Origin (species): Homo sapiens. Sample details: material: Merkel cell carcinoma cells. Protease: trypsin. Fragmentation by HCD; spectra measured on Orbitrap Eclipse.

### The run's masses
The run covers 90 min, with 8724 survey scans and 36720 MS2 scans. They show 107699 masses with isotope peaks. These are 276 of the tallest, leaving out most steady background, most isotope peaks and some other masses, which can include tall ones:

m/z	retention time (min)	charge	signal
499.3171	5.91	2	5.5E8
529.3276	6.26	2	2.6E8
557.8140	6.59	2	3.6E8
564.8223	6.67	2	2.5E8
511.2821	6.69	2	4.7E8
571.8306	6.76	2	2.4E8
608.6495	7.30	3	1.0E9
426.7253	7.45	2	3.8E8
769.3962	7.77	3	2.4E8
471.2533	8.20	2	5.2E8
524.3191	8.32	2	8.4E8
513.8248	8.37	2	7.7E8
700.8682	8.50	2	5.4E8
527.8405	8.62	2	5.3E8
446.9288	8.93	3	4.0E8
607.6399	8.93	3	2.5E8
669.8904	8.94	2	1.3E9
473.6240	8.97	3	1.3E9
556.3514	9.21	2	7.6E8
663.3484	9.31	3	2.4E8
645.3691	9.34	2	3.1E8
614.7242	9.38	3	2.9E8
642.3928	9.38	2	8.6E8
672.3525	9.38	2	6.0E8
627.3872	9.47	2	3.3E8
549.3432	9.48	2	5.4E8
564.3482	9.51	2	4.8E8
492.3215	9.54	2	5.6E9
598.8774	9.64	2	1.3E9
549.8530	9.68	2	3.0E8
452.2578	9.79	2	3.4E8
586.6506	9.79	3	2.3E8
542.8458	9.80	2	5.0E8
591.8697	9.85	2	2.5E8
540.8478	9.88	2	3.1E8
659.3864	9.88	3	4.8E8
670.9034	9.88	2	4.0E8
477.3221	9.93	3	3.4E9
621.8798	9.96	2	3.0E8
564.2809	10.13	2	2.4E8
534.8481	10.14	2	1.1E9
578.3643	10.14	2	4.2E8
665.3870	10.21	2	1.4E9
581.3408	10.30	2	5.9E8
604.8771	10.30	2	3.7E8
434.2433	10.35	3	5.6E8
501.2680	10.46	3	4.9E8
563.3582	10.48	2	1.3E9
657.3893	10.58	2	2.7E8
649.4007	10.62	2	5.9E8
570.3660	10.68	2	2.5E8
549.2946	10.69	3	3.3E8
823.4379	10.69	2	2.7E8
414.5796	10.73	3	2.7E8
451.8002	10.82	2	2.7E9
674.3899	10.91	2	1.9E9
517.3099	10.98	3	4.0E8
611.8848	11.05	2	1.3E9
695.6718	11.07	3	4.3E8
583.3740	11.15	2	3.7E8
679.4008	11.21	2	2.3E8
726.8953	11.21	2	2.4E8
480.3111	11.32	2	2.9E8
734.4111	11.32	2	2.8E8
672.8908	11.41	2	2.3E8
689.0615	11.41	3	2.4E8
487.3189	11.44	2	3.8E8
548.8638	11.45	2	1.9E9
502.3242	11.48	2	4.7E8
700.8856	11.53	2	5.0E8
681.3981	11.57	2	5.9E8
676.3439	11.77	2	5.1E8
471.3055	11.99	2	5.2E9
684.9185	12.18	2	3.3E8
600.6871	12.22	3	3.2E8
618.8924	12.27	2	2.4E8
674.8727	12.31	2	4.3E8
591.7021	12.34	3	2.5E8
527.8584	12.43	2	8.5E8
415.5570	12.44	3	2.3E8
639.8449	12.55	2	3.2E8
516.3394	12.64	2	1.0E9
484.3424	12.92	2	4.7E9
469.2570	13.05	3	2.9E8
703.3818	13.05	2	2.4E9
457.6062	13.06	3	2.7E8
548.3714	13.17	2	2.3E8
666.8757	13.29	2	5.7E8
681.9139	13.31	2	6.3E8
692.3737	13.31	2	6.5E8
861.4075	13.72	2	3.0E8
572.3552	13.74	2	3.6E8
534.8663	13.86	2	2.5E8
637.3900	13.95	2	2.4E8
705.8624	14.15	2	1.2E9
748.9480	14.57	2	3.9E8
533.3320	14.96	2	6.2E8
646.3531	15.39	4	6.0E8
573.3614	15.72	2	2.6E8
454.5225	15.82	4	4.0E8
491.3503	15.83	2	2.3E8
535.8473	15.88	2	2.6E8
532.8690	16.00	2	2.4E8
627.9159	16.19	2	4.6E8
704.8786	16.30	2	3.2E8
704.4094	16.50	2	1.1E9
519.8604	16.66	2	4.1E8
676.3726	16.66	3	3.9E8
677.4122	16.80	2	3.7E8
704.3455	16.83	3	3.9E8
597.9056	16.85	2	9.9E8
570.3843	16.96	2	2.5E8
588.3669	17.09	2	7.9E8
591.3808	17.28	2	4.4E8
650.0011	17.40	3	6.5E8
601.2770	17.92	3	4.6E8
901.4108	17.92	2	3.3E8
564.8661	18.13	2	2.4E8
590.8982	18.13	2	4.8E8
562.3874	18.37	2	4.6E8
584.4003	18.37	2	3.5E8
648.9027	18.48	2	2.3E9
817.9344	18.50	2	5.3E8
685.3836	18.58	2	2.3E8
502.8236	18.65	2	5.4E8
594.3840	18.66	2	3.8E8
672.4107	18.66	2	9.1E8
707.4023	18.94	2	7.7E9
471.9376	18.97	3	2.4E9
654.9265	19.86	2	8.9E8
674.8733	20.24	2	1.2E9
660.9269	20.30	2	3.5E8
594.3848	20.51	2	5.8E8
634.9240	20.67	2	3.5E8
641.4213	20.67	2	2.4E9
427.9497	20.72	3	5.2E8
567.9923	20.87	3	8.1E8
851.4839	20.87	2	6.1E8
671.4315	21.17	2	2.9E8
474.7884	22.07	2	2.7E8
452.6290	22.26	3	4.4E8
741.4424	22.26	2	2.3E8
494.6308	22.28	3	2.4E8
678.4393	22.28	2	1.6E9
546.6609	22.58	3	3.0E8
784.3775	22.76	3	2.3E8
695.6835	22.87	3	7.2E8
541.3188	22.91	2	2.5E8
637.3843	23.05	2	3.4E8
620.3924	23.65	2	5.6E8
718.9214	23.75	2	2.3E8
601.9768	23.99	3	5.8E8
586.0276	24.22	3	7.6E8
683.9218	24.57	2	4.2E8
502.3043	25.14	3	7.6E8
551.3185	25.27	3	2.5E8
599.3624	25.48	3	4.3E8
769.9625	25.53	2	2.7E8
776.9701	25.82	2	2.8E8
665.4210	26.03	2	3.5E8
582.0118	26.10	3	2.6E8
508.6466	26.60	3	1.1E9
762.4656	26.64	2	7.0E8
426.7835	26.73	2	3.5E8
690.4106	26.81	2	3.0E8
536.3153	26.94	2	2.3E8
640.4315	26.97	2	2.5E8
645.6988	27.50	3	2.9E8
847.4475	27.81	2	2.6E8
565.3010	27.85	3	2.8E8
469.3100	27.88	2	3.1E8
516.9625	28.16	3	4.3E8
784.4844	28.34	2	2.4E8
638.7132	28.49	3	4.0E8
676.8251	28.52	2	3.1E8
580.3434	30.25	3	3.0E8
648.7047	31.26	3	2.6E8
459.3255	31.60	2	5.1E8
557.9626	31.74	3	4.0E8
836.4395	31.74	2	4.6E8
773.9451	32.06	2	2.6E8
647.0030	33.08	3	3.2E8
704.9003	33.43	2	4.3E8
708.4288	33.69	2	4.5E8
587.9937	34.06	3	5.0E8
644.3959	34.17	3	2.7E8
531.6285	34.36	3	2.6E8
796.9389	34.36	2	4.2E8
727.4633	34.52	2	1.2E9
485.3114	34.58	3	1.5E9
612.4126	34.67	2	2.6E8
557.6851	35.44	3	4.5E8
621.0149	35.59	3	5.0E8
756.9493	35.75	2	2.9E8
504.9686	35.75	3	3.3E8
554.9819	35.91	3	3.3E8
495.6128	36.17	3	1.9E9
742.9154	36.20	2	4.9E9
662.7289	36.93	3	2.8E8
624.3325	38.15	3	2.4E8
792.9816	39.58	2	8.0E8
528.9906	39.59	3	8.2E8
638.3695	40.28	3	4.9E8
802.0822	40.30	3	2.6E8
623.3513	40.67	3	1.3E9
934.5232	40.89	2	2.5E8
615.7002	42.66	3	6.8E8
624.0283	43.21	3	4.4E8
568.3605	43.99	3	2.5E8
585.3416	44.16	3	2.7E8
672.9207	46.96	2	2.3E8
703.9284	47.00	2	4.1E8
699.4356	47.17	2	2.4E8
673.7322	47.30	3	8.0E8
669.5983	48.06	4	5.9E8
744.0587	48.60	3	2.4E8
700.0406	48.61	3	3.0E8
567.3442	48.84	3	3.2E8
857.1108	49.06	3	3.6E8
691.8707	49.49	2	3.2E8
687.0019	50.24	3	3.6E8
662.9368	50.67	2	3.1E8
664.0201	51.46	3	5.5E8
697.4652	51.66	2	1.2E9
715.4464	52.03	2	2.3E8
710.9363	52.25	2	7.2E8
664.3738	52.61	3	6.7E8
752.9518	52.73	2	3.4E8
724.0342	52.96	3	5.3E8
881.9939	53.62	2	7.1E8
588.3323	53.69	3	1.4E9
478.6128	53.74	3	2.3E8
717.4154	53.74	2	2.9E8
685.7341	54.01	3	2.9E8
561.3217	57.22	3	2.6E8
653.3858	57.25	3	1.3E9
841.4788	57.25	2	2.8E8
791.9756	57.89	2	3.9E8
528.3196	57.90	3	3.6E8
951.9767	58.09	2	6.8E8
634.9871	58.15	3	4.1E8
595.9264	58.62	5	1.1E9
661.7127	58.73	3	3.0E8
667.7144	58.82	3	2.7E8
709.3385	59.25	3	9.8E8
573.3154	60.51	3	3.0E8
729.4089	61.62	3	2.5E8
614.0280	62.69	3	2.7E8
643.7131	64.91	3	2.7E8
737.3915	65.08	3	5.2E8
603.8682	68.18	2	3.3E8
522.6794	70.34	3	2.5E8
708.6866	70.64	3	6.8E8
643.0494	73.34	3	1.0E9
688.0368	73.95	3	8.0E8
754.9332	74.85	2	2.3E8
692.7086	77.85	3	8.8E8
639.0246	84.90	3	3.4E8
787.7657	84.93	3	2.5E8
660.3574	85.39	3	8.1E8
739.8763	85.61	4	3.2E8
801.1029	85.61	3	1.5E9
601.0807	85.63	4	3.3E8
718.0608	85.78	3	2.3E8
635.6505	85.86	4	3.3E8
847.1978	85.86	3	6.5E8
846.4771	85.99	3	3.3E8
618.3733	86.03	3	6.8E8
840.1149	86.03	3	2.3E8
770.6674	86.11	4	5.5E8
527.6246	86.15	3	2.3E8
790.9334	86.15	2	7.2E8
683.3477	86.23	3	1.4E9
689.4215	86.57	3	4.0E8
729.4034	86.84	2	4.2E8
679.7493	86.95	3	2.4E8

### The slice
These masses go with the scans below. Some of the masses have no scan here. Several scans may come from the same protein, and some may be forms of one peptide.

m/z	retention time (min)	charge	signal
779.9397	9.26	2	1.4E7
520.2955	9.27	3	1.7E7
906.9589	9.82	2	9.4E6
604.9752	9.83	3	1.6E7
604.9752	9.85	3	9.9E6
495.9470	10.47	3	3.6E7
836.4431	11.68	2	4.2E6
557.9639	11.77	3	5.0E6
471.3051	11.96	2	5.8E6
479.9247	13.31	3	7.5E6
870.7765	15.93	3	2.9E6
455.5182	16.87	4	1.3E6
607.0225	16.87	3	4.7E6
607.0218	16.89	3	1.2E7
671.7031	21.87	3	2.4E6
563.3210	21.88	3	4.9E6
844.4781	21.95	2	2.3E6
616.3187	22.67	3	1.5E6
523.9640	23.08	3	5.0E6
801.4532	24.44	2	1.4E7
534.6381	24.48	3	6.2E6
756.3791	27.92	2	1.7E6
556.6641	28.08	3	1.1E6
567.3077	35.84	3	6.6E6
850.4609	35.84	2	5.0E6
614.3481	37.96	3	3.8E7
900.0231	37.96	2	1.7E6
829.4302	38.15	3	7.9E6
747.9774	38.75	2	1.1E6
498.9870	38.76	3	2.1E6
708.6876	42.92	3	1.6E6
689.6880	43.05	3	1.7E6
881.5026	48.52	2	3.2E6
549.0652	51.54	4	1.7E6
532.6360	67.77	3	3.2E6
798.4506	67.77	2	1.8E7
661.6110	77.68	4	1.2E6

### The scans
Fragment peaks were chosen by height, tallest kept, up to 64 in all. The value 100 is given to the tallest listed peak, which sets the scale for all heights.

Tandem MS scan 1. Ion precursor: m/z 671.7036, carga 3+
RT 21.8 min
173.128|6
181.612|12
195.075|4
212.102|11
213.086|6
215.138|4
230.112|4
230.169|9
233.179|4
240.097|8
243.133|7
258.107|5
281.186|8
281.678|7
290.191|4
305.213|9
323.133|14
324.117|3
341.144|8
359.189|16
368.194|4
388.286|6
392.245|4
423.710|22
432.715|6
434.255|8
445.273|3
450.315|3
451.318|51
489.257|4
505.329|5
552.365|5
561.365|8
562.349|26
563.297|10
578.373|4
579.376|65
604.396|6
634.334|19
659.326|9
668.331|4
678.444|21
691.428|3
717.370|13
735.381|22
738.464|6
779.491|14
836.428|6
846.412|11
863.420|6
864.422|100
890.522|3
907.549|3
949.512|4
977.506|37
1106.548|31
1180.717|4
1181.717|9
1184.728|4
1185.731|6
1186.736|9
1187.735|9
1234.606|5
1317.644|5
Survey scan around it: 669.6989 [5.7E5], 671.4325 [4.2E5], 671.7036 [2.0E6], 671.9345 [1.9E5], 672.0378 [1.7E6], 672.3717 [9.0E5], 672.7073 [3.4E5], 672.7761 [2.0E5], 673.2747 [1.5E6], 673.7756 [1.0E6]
Leading candidate: [+304.2071]-EEATEIEQTVQK[+304.2071]
Reliability: very high
Not ruled out: none in contention
Interpreted peaks: int(QT-H2O) 212.10; int(EI-CO) 215.14; int(QT) 230.11; int(EQ-H2O) 240.10; int(EI) 243.13; int(EQ) 258.11; y2-NH3(2+) 281.68; y2(2+) 290.19; tag ion 305.21; b1 434.26; y5-H2O(2+) 445.27; y1 451.32; y2-H2O 561.37; y2-NH3 562.35; b2 563.30; y2 579.38; b3 634.33; y3 678.44; b4-H2O 717.37; b4 735.38; y4 779.49; a5 836.43; b5-H2O 846.41; b5 864.42; y5-NH3 890.52; y5 907.55; a6 949.51; b6 977.51; b7 1106.55; b8 1234.61; b9-H2O 1317.64

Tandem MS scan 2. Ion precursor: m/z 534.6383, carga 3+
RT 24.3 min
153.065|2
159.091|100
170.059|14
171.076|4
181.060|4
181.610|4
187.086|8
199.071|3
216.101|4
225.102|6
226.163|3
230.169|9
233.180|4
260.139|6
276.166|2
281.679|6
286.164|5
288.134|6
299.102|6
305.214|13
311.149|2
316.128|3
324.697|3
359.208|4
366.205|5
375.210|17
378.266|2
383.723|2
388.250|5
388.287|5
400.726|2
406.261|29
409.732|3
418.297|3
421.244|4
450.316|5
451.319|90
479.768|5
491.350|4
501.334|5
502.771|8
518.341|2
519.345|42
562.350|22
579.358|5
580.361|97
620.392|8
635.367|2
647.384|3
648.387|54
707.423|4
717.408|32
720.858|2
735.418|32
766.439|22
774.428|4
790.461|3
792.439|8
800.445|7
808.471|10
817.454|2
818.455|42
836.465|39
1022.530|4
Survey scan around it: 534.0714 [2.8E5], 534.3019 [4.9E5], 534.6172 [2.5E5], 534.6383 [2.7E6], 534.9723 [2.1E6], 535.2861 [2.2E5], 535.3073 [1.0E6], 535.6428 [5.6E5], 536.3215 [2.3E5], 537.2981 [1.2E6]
Leading candidate: [+304.2071]-TLESTWEK[+304.2071]
Reliability: very high
Not ruled out: none in contention
Interpreted peaks: Imm-W 159.09; y1(2+) 226.16; int(TW-CO) 260.14; y2-H2O(2+) 281.68; int(TW) 288.13; tag ion 305.21; int(WE) 316.13; y3-NH3(2+) 375.21; a1 378.27; y3(2+) 383.72; b1 406.26; y1 451.32; a2 491.35; b2-H2O 501.33; b2 519.35; y2-H2O 562.35; y2 580.36; a3 620.39; b3 648.39; a4 707.42; b4-H2O 717.41; b4 735.42; y3 766.44; a5 808.47; b5-H2O 818.46; b5 836.47

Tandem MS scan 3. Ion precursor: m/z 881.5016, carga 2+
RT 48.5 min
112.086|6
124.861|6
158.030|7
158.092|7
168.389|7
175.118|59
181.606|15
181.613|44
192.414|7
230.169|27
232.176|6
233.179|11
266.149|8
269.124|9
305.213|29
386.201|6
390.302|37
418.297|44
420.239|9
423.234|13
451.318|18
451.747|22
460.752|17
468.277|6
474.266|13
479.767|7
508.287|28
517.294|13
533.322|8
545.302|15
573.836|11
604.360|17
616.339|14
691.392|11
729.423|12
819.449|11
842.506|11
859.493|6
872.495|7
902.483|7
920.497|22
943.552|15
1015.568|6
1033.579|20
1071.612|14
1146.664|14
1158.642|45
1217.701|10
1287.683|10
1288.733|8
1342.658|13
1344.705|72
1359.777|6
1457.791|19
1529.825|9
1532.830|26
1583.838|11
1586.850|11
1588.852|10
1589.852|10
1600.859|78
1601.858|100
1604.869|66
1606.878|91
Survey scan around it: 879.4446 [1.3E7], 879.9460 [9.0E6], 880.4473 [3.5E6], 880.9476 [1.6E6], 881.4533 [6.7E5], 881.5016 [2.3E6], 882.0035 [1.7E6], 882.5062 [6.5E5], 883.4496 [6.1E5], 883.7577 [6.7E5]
Leading candidate: [+304.2071]-LGESQTLLAAAVER
Reliability: very high
Not ruled out: none in contention
Interpreted peaks: Imm-R-NH3 112.09; y1-NH3 158.09; y1 175.12; tag ion 305.21; y3-NH3 386.20; a1 390.30; b1 418.30; y4 474.27; y5 545.30; b3 604.36; y6 616.34; b4 691.39; y7 729.42; b5 819.45; y8 842.51; p-H2O(2+) 872.50; b6-H2O 902.48; b6 920.50; y9 943.55; b7-H2O 1015.57; b7 1033.58; y10 1071.61; b8 1146.66; y11 1158.64; b9 1217.70; y12 1287.68; b10 1288.73; y13 1344.71; b11 1359.78

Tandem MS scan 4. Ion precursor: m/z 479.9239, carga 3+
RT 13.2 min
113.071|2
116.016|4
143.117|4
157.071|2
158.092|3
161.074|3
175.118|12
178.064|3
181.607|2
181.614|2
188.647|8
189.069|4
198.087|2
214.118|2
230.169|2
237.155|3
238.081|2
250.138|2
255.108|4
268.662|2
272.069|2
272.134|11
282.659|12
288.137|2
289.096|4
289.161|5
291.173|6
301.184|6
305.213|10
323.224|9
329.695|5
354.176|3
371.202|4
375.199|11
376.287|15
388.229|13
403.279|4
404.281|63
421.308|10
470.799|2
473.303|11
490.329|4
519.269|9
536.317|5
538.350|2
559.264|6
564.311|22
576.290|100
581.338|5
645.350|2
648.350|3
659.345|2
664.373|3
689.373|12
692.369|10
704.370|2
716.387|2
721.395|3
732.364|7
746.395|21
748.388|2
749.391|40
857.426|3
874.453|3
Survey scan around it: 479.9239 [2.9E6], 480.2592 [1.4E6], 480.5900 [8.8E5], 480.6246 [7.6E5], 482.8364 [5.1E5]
Leading candidate: [+304.2071]-VC[+57.0215]QGIGMVNR
Reliability: very high
Not ruled out: none in contention
Interpreted peaks: y1-NH3 158.09; int(GM-CO) 161.07; y1 175.12; int(GM) 189.07; int(VN) 214.12; y2-NH3 272.13; int(GMV) 288.14; int(C[+57.0215]Q) 289.10; y2 289.16; tag ion 305.21; y3-NH3 371.20; a1 376.29; y3 388.23; b1 404.28; y4 519.27; a2 536.32; y5-NH3 559.26; b2 564.31; y5 576.29; a3 664.37; y6 689.37; b3 692.37; a4 721.40; b4-NH3 732.36; y7 746.40; b4 749.39; y8-NH3 857.43; y8 874.45

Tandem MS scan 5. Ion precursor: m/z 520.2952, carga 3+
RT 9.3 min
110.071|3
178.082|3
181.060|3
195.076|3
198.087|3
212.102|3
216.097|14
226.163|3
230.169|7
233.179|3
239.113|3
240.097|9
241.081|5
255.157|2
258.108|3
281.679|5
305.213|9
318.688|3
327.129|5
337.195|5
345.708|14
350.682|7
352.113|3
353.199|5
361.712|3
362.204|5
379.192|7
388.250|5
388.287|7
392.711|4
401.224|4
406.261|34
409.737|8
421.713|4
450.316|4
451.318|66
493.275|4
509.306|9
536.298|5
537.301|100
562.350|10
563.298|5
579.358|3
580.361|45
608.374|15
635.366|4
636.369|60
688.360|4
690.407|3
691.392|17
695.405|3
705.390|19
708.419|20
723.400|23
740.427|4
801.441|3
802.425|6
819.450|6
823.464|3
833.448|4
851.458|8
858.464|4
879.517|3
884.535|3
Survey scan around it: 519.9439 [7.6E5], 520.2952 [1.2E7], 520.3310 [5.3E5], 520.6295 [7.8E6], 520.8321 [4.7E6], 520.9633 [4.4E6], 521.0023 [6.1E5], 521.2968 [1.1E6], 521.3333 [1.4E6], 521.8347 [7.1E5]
Leading candidate: [+304.2071]-TMVSQQEK[+304.2071]
Reliability: very high
Not ruled out: none in contention
Interpreted peaks: int(SQ-H2O) 198.09; int(SQ) 216.10; y1(2+) 226.16; int(QE-H2O) 240.10; int(QE) 258.11; y2-H2O(2+) 281.68; tag ion 305.21; y3-H2O(2+) 345.71; b1 406.26; y4-H2O(2+) 409.74; y1 451.32; a2 509.31; b2 537.30; y2-H2O 562.35; y2 580.36; a3 608.37; b3 636.37; y3-H2O 690.41; y3-NH3 691.39; a4 695.41; b4-H2O 705.39; y3 708.42; b4 723.40; y4-NH3 819.45; a5 823.46; b5-H2O 833.45; b5 851.46

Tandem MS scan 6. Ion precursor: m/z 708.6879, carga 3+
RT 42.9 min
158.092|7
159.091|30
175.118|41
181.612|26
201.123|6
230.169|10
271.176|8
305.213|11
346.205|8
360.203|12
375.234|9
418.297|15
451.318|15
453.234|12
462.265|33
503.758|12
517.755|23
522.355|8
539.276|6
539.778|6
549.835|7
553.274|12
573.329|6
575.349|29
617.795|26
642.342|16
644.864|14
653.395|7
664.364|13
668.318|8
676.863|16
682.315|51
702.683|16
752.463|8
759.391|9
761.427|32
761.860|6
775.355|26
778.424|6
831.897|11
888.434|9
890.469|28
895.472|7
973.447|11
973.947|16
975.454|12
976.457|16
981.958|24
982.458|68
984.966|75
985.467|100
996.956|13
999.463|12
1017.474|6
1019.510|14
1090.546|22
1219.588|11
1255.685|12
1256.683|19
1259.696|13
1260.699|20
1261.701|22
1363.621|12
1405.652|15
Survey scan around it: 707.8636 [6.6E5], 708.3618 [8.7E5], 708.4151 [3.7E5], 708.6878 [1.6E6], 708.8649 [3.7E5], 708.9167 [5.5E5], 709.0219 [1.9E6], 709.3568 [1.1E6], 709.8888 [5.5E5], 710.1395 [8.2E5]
Leading candidate: [+304.2071]-REEGEEAEEWLSSLR
Reliability: very high
Not ruled out: none in contention
Interpreted peaks: y1-NH3 158.09; Imm-W 159.09; y1 175.12; int(LS) 201.12; y2-NH3 271.18; tag ion 305.21; b3(2+) 360.20; y3 375.23; b5(2+) 453.23; y4 462.27; b6(2+) 517.76; b7(2+) 553.27; b2-NH3 573.33; y5 575.35; b8(2+) 617.80; b9(2+) 682.32; p-H2O(3+) 702.68; b4-NH3 759.39; y6 761.43; b10(2+) 775.36; b11(2+) 831.90; b5-NH3 888.43; y7 890.47; b6-NH3 1017.47; y8 1019.51; y9 1090.55; y10 1219.59; b9 1363.62; y12 1405.65

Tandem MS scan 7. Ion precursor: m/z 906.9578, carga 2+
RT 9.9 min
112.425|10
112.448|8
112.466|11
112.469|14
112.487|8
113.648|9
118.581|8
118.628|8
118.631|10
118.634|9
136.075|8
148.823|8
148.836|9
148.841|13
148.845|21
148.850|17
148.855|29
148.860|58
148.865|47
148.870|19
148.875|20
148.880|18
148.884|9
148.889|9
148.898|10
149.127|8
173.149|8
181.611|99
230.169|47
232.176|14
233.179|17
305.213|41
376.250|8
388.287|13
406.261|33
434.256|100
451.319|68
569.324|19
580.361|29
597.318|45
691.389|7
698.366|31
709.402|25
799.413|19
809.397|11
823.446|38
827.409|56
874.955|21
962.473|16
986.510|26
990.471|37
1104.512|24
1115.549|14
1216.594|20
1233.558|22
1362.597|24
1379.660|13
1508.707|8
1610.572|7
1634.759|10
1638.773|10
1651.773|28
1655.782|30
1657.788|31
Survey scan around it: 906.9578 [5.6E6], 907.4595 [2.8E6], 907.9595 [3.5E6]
Leading candidate: [+304.2071]-EYTEYNEEK[+304.2071]
Reliability: very high
Not ruled out: none in contention
Interpreted peaks: Imm-Y 136.08; tag ion 305.21; a1 406.26; b1 434.26; y1 451.32; a2 569.32; y2 580.36; b2 597.32; y3-H2O 691.39; b3 698.37; y3 709.40; a4 799.41; b4-H2O 809.40; y4 823.45; b4 827.41; a5 962.47; y5 986.51; b5 990.47; b6 1104.51; y6 1115.55; y7 1216.59; b7 1233.56; b8 1362.60; y8 1379.66

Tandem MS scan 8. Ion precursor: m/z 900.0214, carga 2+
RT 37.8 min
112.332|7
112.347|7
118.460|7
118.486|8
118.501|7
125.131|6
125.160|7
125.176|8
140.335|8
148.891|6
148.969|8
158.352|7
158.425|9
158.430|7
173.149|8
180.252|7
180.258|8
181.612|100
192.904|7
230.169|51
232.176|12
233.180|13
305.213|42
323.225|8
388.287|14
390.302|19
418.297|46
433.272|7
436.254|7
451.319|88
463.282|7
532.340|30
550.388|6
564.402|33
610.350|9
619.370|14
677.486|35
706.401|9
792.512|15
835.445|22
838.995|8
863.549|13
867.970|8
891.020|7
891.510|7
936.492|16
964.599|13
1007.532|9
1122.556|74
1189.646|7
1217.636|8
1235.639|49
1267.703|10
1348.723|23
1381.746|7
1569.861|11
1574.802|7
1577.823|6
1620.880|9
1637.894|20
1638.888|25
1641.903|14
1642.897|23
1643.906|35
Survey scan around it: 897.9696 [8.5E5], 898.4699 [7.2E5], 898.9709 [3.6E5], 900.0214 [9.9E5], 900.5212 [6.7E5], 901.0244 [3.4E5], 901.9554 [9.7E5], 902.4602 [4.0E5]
Leading candidate: [+304.2071]-LNSSETADLLK[+304.2071]
Reliability: very high
Not ruled out: none in contention
Interpreted peaks: tag ion 305.21; a1 390.30; b1 418.30; y1 451.32; b2 532.34; y2 564.40; b3 619.37; y3 677.49; b4 706.40; y4 792.51; b5 835.45; y5 863.55; p-H2O(2+) 891.02; p-NH3(2+) 891.51; b6 936.49; y6 964.60; b7 1007.53; b8 1122.56; b9-H2O 1217.64; b9 1235.64; y9 1267.70; b10 1348.72; y10 1381.75

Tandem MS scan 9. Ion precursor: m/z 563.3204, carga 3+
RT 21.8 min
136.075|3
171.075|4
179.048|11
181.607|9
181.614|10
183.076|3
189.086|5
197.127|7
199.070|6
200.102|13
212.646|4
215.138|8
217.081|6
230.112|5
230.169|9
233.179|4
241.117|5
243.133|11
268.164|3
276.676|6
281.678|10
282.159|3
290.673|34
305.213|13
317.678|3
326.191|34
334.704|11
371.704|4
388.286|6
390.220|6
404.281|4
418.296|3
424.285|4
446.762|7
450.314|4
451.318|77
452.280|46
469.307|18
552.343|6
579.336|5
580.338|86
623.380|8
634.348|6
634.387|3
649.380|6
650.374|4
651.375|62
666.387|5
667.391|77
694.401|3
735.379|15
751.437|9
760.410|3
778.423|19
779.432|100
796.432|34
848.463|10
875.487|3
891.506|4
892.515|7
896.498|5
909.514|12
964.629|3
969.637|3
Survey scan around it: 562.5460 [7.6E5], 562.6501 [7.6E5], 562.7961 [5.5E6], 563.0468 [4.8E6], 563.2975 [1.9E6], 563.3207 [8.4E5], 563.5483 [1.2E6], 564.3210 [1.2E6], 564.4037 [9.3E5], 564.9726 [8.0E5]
Leading candidate: [+304.2071]-FQAQLESEK[+304.2071]
Reliability: very high
Not ruled out: none in contention
Interpreted peaks: int(ES-CO) 189.09; int(ES-H2O) 199.07; int(QA) 200.10; int(LE-CO) 215.14; int(ES) 217.08; int(LE) 243.13; y2-H2O(2+) 281.68; tag ion 305.21; a1 424.29; y1 451.32; b1 452.28; a2 552.34; b2 580.34; a3 623.38; b3-NH3 634.35; y3-H2O 649.38; b3 651.38; y3 667.39; a4 751.44; y4-H2O 778.42; b4 779.43; y4 796.43; b5-NH3 875.49; y5-H2O 891.51; b5 892.52; y5 909.51

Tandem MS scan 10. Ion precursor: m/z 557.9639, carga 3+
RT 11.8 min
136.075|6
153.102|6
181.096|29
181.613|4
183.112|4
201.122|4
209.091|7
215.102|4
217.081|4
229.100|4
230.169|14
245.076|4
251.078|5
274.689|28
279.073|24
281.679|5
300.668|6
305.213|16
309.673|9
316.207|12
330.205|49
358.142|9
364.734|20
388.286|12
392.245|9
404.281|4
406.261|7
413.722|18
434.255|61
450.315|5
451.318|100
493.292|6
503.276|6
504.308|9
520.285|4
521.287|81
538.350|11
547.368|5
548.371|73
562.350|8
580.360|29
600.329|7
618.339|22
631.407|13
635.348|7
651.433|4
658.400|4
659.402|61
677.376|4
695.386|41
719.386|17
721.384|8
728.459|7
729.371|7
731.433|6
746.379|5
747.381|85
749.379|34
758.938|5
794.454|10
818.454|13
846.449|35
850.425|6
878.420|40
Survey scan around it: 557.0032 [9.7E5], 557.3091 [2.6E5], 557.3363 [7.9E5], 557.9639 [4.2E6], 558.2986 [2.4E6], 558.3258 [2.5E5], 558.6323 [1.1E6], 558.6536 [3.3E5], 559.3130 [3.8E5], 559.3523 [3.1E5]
Leading candidate: [+304.2071]-SEPMEVDEK[+304.2071]
Reliability: very high
Not ruled out: none in contention
Interpreted peaks: y2-H2O(2+) 281.68; tag ion 305.21; int(EPM) 358.14; b1 392.25; y1 451.32; a2 493.29; b2-H2O 503.28; b2 521.29; y2-H2O 562.35; y2 580.36; b3-H2O 600.33; b3 618.34; y3-H2O 677.38; y3 695.39; a4 721.38; b4 749.38; y4 794.45; a5 850.43; b5 878.42

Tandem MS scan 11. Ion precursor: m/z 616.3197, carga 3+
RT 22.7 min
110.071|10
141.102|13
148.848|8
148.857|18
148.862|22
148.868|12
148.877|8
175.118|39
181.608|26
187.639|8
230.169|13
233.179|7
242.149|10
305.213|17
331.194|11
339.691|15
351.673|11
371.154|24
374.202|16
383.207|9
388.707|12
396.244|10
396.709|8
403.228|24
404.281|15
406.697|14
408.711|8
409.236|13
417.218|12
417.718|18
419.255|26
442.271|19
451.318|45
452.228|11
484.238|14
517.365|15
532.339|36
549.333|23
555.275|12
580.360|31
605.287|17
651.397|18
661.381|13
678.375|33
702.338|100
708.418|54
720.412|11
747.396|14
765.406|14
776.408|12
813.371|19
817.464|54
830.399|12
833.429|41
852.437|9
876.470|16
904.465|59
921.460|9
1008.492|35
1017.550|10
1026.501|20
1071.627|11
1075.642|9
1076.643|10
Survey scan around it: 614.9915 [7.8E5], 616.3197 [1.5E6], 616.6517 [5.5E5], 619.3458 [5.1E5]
Leading candidate: [+304.2071]-NLEN[+0.9840]GALQPSDLDR
Reliability: very high
Not ruled out: none in contention
Interpreted peaks: y1 175.12; int(GAL) 242.15; tag ion 305.21; y6(2+) 351.67; y3 403.23; y7-H2O(2+) 406.70; b1 419.26; b2 532.34; y5 605.29; b3 661.38; y6 702.34; b4 776.41; y7-NH3 813.37; y7 830.40; b5 833.43; a6 876.47; b6 904.47; b7 1017.55

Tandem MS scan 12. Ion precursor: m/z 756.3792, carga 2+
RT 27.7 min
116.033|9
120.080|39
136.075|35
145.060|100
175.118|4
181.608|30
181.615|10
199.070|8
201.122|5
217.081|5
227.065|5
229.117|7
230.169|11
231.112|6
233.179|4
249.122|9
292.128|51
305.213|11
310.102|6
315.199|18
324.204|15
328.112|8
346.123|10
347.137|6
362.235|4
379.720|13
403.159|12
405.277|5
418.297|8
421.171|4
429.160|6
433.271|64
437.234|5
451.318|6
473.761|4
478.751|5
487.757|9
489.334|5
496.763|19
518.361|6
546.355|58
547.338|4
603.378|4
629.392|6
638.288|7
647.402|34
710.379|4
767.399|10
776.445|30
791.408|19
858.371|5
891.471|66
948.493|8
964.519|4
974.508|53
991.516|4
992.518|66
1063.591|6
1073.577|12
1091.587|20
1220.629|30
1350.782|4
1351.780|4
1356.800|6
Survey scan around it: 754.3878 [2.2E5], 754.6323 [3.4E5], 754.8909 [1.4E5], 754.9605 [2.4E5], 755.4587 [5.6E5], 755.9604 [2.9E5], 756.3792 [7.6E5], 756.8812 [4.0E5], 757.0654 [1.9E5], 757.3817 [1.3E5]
Leading candidate: [+304.2071]-QITEDTVEFGS[-18.0106]
Reliability: high
Not ruled out: none in contention
Interpreted peaks: Imm-F 120.08; y2 145.06; int(DT-H2O) 199.07; int(TV) 201.12; int(DT) 217.08; int(VE) 229.12; y3 292.13; tag ion 305.21; int(TED-H2O) 328.11; int(TED) 346.12; y4-H2O 403.16; a1 405.28; y4 421.17; b1 433.27; a2 518.36; b2 546.36; b3-H2O 629.39; b3 647.40; b4 776.45; b5 891.47; a6 964.52; b6-H2O 974.51; b6 992.52; a7 1063.59; b7-H2O 1073.58; b7 1091.59; b8 1220.63

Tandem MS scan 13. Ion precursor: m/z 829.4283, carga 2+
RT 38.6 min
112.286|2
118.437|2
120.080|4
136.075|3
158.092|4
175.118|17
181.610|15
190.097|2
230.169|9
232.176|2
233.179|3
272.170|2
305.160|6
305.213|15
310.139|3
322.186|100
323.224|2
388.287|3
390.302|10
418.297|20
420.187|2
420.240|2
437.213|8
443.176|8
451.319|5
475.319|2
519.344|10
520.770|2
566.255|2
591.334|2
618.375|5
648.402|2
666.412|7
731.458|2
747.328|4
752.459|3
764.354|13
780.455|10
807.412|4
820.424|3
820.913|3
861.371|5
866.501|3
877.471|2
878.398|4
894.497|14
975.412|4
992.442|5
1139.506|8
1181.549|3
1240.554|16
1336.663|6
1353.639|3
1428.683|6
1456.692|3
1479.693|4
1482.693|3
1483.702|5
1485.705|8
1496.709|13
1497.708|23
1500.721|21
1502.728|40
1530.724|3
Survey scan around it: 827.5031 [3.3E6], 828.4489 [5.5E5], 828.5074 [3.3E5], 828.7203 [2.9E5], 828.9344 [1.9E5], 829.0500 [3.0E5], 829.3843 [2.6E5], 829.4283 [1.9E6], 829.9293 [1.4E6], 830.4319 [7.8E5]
Leading candidate: [+304.2071]-LTFNNPTEDFR
Reliability: very high
Not ruled out: none in contention
Interpreted peaks: Imm-F 120.08; y1-NH3 158.09; y1 175.12; y2-NH3 305.16; tag ion 305.21; y2 322.19; a1 390.30; b1 418.30; y3-NH3 420.19; y3 437.21; int(PTED) 443.18; b2 519.34; y4 566.26; b3-H2O 648.40; b3 666.41; y6-NH3 747.33; a4 752.46; y6 764.35; b4 780.46; p-H2O(2+) 820.42; p-NH3(2+) 820.91; y7-NH3 861.37; a5 866.50; b5-NH3 877.47; y7 878.40; b5 894.50; y8-NH3 975.41; y8 992.44; y9 1139.51; y10 1240.55; b9 1336.66

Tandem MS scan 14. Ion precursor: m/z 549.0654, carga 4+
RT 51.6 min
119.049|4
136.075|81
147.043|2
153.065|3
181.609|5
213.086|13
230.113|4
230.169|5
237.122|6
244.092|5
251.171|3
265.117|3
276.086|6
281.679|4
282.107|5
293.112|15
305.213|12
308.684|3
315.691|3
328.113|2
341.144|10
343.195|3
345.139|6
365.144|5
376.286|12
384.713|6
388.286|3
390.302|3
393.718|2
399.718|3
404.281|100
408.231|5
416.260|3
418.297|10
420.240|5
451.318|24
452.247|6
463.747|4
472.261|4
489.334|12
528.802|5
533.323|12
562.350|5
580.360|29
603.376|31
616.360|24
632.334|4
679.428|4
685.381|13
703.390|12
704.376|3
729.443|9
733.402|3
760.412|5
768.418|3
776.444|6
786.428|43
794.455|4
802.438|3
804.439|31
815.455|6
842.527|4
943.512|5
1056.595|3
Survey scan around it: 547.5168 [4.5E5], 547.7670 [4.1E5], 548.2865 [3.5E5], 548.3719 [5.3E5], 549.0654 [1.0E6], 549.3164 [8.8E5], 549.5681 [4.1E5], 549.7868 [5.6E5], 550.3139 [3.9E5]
Leading candidate: [+304.2071]-IANPDQLLTQDVEK[+304.2071] picked at isotope +1
Reliability: very high
Not ruled out: none in contention
Interpreted peaks: y2-H2O(2+) 281.68; tag ion 305.21; int(PDQ) 341.14; int(LTQ) 343.20; int(TQD) 345.14; a1 390.30; b1 418.30; y1 451.32; b2 489.33; y2-H2O 562.35; y2 580.36; b3 603.38; y8-H2O(2+) 616.36; y3 679.43; y4-H2O 776.44; y11-H2O(2+) 786.43; y4 794.46; b5 815.46; b6 943.51; b7 1056.60

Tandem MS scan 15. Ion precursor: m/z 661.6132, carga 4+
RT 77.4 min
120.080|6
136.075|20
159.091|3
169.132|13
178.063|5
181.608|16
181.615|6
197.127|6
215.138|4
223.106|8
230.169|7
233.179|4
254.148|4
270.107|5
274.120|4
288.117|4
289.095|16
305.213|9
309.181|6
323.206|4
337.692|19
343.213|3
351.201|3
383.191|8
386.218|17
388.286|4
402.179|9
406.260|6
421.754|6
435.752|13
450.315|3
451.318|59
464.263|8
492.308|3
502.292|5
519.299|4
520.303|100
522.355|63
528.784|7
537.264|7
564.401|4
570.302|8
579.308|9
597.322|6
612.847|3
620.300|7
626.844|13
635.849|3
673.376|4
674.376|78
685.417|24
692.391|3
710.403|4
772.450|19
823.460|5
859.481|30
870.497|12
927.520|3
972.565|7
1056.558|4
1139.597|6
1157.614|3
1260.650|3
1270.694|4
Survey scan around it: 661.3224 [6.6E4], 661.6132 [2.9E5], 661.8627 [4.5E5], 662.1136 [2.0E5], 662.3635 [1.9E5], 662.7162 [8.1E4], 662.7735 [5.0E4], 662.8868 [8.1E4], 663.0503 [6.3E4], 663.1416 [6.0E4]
Leading candidate: [+304.2071]-TNPGPVGETLLC[+57.0215]QLSSYAK[+304.2071]
Reliability: very high
Not ruled out: none in contention
Interpreted peaks: Imm-Y 136.08; int(PV-CO) 169.13; int(PV) 197.13; int(TL) 215.14; int(GPV) 254.15; int(GET-H2O) 270.11; int(LC[+57.0215]) 274.12; int(GET) 288.12; int(C[+57.0215]Q) 289.10; tag ion 305.21; y3(2+) 343.21; int(PGPV) 351.20; int(PVGE) 383.19; int(LC[+57.0215]Q) 402.18; b1 406.26; y1 451.32; a2 492.31; b2-H2O 502.29; b2 520.30; y2 522.36; int(PGPVGE) 537.26; int(PVGETL) 597.32; b4 674.38; y3 685.42; y4 772.45; y5 859.48; b6 870.50; b7 927.52; y6 972.57; b8 1056.56; b9-H2O 1139.60; b9 1157.61; y8 1260.65; b10 1270.69

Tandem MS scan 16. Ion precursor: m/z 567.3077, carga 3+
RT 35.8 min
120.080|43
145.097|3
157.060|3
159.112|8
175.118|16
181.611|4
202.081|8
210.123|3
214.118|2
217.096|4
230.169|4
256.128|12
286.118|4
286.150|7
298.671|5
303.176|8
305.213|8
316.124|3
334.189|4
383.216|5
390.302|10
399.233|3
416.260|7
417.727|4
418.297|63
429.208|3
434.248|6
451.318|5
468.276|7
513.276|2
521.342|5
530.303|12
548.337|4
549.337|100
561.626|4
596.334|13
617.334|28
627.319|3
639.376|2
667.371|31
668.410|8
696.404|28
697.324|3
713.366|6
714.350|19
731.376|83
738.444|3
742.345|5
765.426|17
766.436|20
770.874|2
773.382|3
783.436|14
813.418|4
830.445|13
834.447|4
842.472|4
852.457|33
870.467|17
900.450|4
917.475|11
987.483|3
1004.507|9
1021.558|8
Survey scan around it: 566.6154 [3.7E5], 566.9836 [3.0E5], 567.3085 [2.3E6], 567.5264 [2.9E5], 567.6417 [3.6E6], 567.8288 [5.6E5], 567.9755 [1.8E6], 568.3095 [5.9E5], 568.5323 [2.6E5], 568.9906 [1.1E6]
Leading candidate: [+304.2071]-LMFSSVNSNLQR
Reliability: very high
Not ruled out: none in contention
Interpreted peaks: Imm-F 120.08; y1 175.12; int(NS) 202.08; int(VN) 214.12; y2-NH3 286.15; y2 303.18; tag ion 305.21; int(NSN) 316.12; a1 390.30; y3-NH3 399.23; y3 416.26; b1 418.30; int(NSNL) 429.21; y4-NH3 513.28; a2 521.34; y4 530.30; b2 549.34; p-NH3(3+) 561.63; y5 617.33; a3 668.41; b3 696.40; y6-H2O 713.37; y6-NH3 714.35; y6 731.38; b4-H2O 765.43; b4 783.44; y7-NH3 813.42; y7 830.45; a5 842.47; b5-H2O 852.46; b5 870.47; y8-NH3 900.45; y8 917.48; y9-NH3 987.48; y9 1004.51

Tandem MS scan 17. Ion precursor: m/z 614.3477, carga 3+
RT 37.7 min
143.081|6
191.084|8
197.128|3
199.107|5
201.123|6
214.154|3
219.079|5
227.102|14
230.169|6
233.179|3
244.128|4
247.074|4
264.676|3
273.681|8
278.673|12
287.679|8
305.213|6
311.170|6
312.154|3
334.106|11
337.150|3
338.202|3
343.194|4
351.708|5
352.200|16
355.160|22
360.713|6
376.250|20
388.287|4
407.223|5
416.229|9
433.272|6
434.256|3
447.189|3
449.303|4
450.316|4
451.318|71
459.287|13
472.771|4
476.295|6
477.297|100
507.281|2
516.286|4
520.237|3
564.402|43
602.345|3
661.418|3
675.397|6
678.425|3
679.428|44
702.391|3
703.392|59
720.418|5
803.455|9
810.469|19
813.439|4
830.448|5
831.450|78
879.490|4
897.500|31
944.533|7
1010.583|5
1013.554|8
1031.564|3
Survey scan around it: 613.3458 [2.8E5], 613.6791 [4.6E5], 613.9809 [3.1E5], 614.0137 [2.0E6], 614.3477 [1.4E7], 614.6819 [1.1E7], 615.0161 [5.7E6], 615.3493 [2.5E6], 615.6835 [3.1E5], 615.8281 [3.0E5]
Leading candidate: unassigned

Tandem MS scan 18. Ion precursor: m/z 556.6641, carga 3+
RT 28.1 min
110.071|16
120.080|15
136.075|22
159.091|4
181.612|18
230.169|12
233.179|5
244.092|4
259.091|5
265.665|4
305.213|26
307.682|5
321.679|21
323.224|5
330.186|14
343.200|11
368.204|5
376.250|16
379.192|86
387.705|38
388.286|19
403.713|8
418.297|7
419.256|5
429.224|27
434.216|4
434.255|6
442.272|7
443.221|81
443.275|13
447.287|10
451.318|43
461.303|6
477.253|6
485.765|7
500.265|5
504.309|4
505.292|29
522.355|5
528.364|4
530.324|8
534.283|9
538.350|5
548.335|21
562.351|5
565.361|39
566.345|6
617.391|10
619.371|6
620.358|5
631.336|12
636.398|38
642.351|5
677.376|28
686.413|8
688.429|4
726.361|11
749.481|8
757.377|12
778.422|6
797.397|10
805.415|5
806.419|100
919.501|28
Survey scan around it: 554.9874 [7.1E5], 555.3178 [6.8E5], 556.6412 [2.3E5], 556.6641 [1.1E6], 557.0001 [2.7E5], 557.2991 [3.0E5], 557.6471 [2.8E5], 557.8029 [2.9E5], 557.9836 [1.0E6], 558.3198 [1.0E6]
Leading candidate: [+304.2071]-AATEELLANK[+304.2071]
Reliability: very high
Not ruled out: none in contention
Interpreted peaks: tag ion 305.21; b1 376.25; b2 447.29; y1 451.32; b3-H2O 530.32; b3 548.34; y2 565.36; y3-NH3 619.37; y3 636.40; b4 677.38; y4 749.48; a5 778.42; b5 806.42; b6 919.50

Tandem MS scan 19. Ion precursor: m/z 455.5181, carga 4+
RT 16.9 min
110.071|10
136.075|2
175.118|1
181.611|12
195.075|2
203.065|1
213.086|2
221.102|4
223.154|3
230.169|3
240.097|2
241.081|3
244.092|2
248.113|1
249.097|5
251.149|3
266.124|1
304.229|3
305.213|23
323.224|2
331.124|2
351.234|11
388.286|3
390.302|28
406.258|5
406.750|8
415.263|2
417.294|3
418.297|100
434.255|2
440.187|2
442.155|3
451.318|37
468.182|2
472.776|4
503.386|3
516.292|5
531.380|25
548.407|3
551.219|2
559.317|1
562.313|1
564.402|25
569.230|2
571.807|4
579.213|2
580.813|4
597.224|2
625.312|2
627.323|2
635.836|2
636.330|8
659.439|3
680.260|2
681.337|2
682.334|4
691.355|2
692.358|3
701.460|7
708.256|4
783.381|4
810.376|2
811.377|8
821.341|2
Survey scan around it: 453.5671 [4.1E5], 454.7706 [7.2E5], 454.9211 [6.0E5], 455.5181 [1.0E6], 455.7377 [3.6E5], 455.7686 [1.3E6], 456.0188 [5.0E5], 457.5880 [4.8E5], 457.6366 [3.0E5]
Leading candidate: [+304.2071]-LIQESDQHLK[+304.2071]
Reliability: very high
Not ruled out: none in contention
Interpreted peaks: Imm-H 110.07; int(SD) 203.07; int(HL-CO) 223.15; int(DQ) 244.09; int(HL) 251.15; int(QH) 266.12; tag ion 305.21; int(SDQ) 331.12; y3(2+) 351.23; a1 390.30; y4-NH3(2+) 406.75; y4(2+) 415.26; b1 418.30; y1 451.32; int(SDQH) 468.18; y5(2+) 472.78; a2 503.39; y6(2+) 516.29; b2 531.38; y2 564.40; y7-H2O(2+) 571.81; y7(2+) 580.81; y8-H2O(2+) 635.84; y8-NH3(2+) 636.33; b3 659.44; y3 701.46

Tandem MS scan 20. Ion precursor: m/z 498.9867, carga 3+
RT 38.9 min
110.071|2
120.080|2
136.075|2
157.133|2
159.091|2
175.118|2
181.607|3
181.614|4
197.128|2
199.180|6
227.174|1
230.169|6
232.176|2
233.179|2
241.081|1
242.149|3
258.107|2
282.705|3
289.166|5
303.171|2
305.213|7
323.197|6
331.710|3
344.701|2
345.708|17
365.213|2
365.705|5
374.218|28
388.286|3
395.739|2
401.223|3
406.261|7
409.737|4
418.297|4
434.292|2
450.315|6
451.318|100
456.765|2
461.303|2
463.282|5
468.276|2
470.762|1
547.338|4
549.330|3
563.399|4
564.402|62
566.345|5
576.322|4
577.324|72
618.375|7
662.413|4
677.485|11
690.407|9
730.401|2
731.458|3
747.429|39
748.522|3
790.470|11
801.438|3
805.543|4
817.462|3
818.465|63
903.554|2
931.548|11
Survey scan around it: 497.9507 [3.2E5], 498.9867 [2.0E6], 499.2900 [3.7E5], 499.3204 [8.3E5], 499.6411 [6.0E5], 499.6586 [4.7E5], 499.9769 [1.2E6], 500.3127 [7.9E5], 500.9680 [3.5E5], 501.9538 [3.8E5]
Leading candidate: [+304.2071]-TGNLGALIK[+304.2071]
Reliability: very high
Not ruled out: none in contention
Interpreted peaks: int(LI-CO) 199.18; int(LI) 227.17; int(LGA) 242.15; y2(2+) 282.71; tag ion 305.21; b1 406.26; y1-NH3 434.29; y1 451.32; b2 463.28; a3 549.33; y2 564.40; b3 577.32; a4 662.41; y3 677.49; b4 690.41; b5-NH3 730.40; b5 747.43; y4 748.52; a6 790.47; b6-NH3 801.44; y5 805.54; b6 818.47; a7 903.55; b7 931.55

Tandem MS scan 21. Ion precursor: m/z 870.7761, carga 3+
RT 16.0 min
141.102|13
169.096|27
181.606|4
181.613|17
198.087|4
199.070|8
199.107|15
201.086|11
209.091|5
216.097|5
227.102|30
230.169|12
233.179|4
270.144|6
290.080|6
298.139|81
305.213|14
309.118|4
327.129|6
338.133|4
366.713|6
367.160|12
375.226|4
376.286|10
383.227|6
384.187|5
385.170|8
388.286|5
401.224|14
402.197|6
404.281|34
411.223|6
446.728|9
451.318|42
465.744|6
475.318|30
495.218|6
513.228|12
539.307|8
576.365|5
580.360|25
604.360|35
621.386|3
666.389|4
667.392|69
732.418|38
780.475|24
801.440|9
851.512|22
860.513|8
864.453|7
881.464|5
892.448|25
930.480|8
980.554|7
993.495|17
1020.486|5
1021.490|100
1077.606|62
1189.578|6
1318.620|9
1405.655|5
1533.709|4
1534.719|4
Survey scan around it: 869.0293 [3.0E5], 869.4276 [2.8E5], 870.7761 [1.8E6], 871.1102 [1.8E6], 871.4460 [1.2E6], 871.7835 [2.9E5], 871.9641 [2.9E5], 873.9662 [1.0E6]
Leading candidate: [+304.2071]-VAEQC[+57.0215]EPAESQPEALSEK[+304.2071]
Reliability: very high
Not ruled out: none in contention
Interpreted peaks: int(PA-CO) 141.10; int(PA) 169.10; int(SQ-H2O) 198.09; int(EP-CO) 199.11; int(AE) 201.09; int(EP-H2O) 209.09; int(SQ) 216.10; int(EP) 227.10; int(C[+57.0215]E) 290.08; int(EPA) 298.14; tag ion 305.21; a1 376.29; int(PAES) 385.17; b1 404.28; int(PEAL) 411.22; y1 451.32; b2 475.32; int(PAESQ) 513.23; y7(2+) 539.31; a3 576.37; y2 580.36; b3 604.36; y3 667.39; b4 732.42; y4 780.48; y5 851.51; a5 864.45; b5 892.45; y6 980.55; a6 993.50; b6 1021.49; y7 1077.61; b8 1189.58; b9 1318.62; b10 1405.66; b11 1533.71; b11 13C 1534.72

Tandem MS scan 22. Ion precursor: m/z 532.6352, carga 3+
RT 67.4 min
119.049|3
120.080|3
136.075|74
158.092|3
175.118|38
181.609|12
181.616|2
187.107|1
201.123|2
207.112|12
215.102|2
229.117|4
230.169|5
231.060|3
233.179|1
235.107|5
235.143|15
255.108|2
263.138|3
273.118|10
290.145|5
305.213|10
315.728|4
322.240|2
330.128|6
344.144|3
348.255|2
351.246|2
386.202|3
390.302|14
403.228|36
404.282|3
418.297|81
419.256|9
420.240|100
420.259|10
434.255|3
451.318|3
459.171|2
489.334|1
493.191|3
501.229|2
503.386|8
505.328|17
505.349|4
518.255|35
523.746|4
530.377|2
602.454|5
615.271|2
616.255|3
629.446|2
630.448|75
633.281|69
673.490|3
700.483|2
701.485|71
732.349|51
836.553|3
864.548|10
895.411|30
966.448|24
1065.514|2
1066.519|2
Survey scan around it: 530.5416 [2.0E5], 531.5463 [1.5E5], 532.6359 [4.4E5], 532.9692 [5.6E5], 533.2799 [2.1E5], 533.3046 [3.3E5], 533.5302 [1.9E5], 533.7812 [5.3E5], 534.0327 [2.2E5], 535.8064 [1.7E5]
Leading candidate: [+304.2071]-LIVAYVDDLDR
Reliability: very high
Not ruled out: none in contention
Interpreted peaks: Imm-Y 136.08; y1-NH3 158.09; y1 175.12; int(VD-CO) 187.11; int(DL-CO) 201.12; int(AY-CO) 207.11; int(VD) 215.10; int(DL) 229.12; int(DD) 231.06; int(AY) 235.11; int(YV-CO) 235.14; int(YV) 263.14; y2-NH3 273.12; y2 290.15; tag ion 305.21; int(VDD) 330.13; int(DDL) 344.14; y3-NH3 386.20; a1 390.30; y3 403.23; b1 418.30; int(DDLD) 459.17; int(YVDD) 493.19; y4-NH3 501.23; a2 503.39; y4 518.26; a3 602.45; y5-H2O 615.27; y5-NH3 616.26; b3 630.45; y5 633.28; a4 673.49; b4 701.49; y6 732.35; a5 836.55; b5 864.55; y7 895.41; y8 966.45; y9 1065.51; y9 13C 1066.52

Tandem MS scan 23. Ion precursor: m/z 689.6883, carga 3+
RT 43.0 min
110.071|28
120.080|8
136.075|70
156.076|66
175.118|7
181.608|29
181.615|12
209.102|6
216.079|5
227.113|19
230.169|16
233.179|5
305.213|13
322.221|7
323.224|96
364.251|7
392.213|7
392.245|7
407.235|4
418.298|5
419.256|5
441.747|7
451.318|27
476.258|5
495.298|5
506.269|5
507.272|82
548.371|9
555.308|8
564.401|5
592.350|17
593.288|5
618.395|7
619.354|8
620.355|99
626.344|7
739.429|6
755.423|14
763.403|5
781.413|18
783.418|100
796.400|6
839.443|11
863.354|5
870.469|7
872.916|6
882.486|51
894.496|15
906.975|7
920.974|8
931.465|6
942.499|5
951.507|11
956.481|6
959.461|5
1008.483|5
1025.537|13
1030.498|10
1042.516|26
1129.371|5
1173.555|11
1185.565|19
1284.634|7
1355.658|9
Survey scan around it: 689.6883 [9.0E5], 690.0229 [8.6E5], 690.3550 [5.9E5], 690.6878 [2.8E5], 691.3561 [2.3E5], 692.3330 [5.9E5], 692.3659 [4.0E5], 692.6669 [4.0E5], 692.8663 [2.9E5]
Leading candidate: [+304.2071]-YDVTVFQYIGELC[+57.0215]R
Reliability: low
Not ruled out: none in contention
Interpreted peaks: Imm-F 120.08; Imm-Y 136.08; y1 175.12; tag ion 305.21; a2 555.31; y9(2+) 593.29; a4 755.42; b4 783.42; b5 882.49; y9 1185.57; y10 1284.63

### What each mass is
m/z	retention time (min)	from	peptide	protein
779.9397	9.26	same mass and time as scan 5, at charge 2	[+304.2071]-TMVSQQEK[+304.2071]	ABCD3
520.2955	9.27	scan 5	[+304.2071]-TMVSQQEK[+304.2071]	ABCD3
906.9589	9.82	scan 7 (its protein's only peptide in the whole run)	[+304.2071]-EYTEYNEEK[+304.2071]	STAMBP (rests on one peptide)
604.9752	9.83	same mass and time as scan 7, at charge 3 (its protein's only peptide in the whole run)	[+304.2071]-EYTEYNEEK[+304.2071]	STAMBP (rests on one peptide)
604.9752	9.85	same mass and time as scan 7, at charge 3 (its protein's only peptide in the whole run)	[+304.2071]-EYTEYNEEK[+304.2071]	STAMBP (rests on one peptide)
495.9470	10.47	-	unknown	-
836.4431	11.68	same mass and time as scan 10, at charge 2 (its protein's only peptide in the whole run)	[+304.2071]-SEPMEVDEK[+304.2071]	CREBBP (rests on one peptide)
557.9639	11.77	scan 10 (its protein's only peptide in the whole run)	[+304.2071]-SEPMEVDEK[+304.2071]	CREBBP (rests on one peptide)
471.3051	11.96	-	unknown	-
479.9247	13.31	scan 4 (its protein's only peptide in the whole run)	[+304.2071]-VC[+57.0215]QGIGMVNR	PPIL1 (rests on one peptide)
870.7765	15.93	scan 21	[+304.2071]-VAEQC[+57.0215]EPAESQPEALSEK[+304.2071]	TMF1
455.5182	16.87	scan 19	[+304.2071]-LIQESDQHLK[+304.2071]	TCERG1
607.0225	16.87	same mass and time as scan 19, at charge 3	[+304.2071]-LIQESDQHLK[+304.2071]	TCERG1
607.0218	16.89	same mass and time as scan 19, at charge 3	[+304.2071]-LIQESDQHLK[+304.2071]	TCERG1
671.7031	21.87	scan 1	[+304.2071]-EEATEIEQTVQK[+304.2071]	POLL
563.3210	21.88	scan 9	[+304.2071]-FQAQLESEK[+304.2071]	TMF1
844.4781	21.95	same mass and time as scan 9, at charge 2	[+304.2071]-FQAQLESEK[+304.2071]	TMF1
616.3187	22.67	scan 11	[+304.2071]-NLEN[+0.9840]GALQPSDLDR	STK24
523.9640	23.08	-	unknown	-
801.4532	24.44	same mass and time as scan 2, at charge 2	[+304.2071]-TLESTWEK[+304.2071]	TCERG1
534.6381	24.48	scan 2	[+304.2071]-TLESTWEK[+304.2071]	TCERG1
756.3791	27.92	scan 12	[+304.2071]-QITEDTVEFGS[-18.0106]	ABCD3
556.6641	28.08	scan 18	[+304.2071]-AATEELLANK[+304.2071]	TMF1
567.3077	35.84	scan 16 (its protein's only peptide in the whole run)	[+304.2071]-LMFSSVNSNLQR	MARCHF5 (rests on one peptide)
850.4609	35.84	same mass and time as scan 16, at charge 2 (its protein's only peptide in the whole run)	[+304.2071]-LMFSSVNSNLQR	MARCHF5 (rests on one peptide)
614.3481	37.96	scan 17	unknown	-
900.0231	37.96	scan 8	[+304.2071]-LNSSETADLLK[+304.2071]	TMF1
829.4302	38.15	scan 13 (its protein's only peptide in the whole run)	[+304.2071]-LTFNNPTEDFR	MLLT3 (rests on one peptide)
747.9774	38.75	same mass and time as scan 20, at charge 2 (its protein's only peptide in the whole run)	[+304.2071]-TGNLGALIK[+304.2071]	DYM (rests on one peptide)
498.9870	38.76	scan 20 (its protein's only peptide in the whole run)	[+304.2071]-TGNLGALIK[+304.2071]	DYM (rests on one peptide)
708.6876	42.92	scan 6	[+304.2071]-REEGEEAEEWLSSLR	POLL
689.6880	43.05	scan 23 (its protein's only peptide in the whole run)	[+304.2071]-YDVTVFQYIGELC[+57.0215]R (uncertain)	SLC27A6, if the peptide is right (rests on one peptide)
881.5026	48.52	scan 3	[+304.2071]-LGESQTLLAAAVER	TMF1
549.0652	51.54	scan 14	[+304.2071]-IANPDQLLTQDVEK[+304.2071] picked at isotope +1	ABCD3
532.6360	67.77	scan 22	[+304.2071]-LIVAYVDDLDR	TCERG1
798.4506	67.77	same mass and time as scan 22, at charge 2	[+304.2071]-LIVAYVDDLDR	TCERG1
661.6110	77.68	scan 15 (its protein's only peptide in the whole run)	[+304.2071]-TNPGPVGETLLC[+57.0215]QLSSYAK[+304.2071]	KANSL2 (rests on one peptide)

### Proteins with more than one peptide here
- Scans 1 and 6: 2 peptides of DNA polymerase lambda (POLL, Q9UGP5). These scans cover residues 31-45 and 390-401 of its 575 residues.
- Scans 2, 19 and 22: 3 peptides of Transcription elongation regulator 1 (TCERG1, O14776). These scans cover residues 452-459, 1036-1045 and 1070-1080 of its 1098 residues.
- Scans 3, 8, 9, 18 and 21: 5 peptides of TATA element modulatory factor (TMF1, P82094). These scans cover residues 427-444, 539-549, 800-813, 816-825 and 845-853 of its 1093 residues.
- Scans 5, 12 and 14: 3 peptides of ATP-binding cassette sub-family D member 3 (ABCD3, P28288). These scans cover residues 182-195, 409-416 and 649-659 of its 659 residues.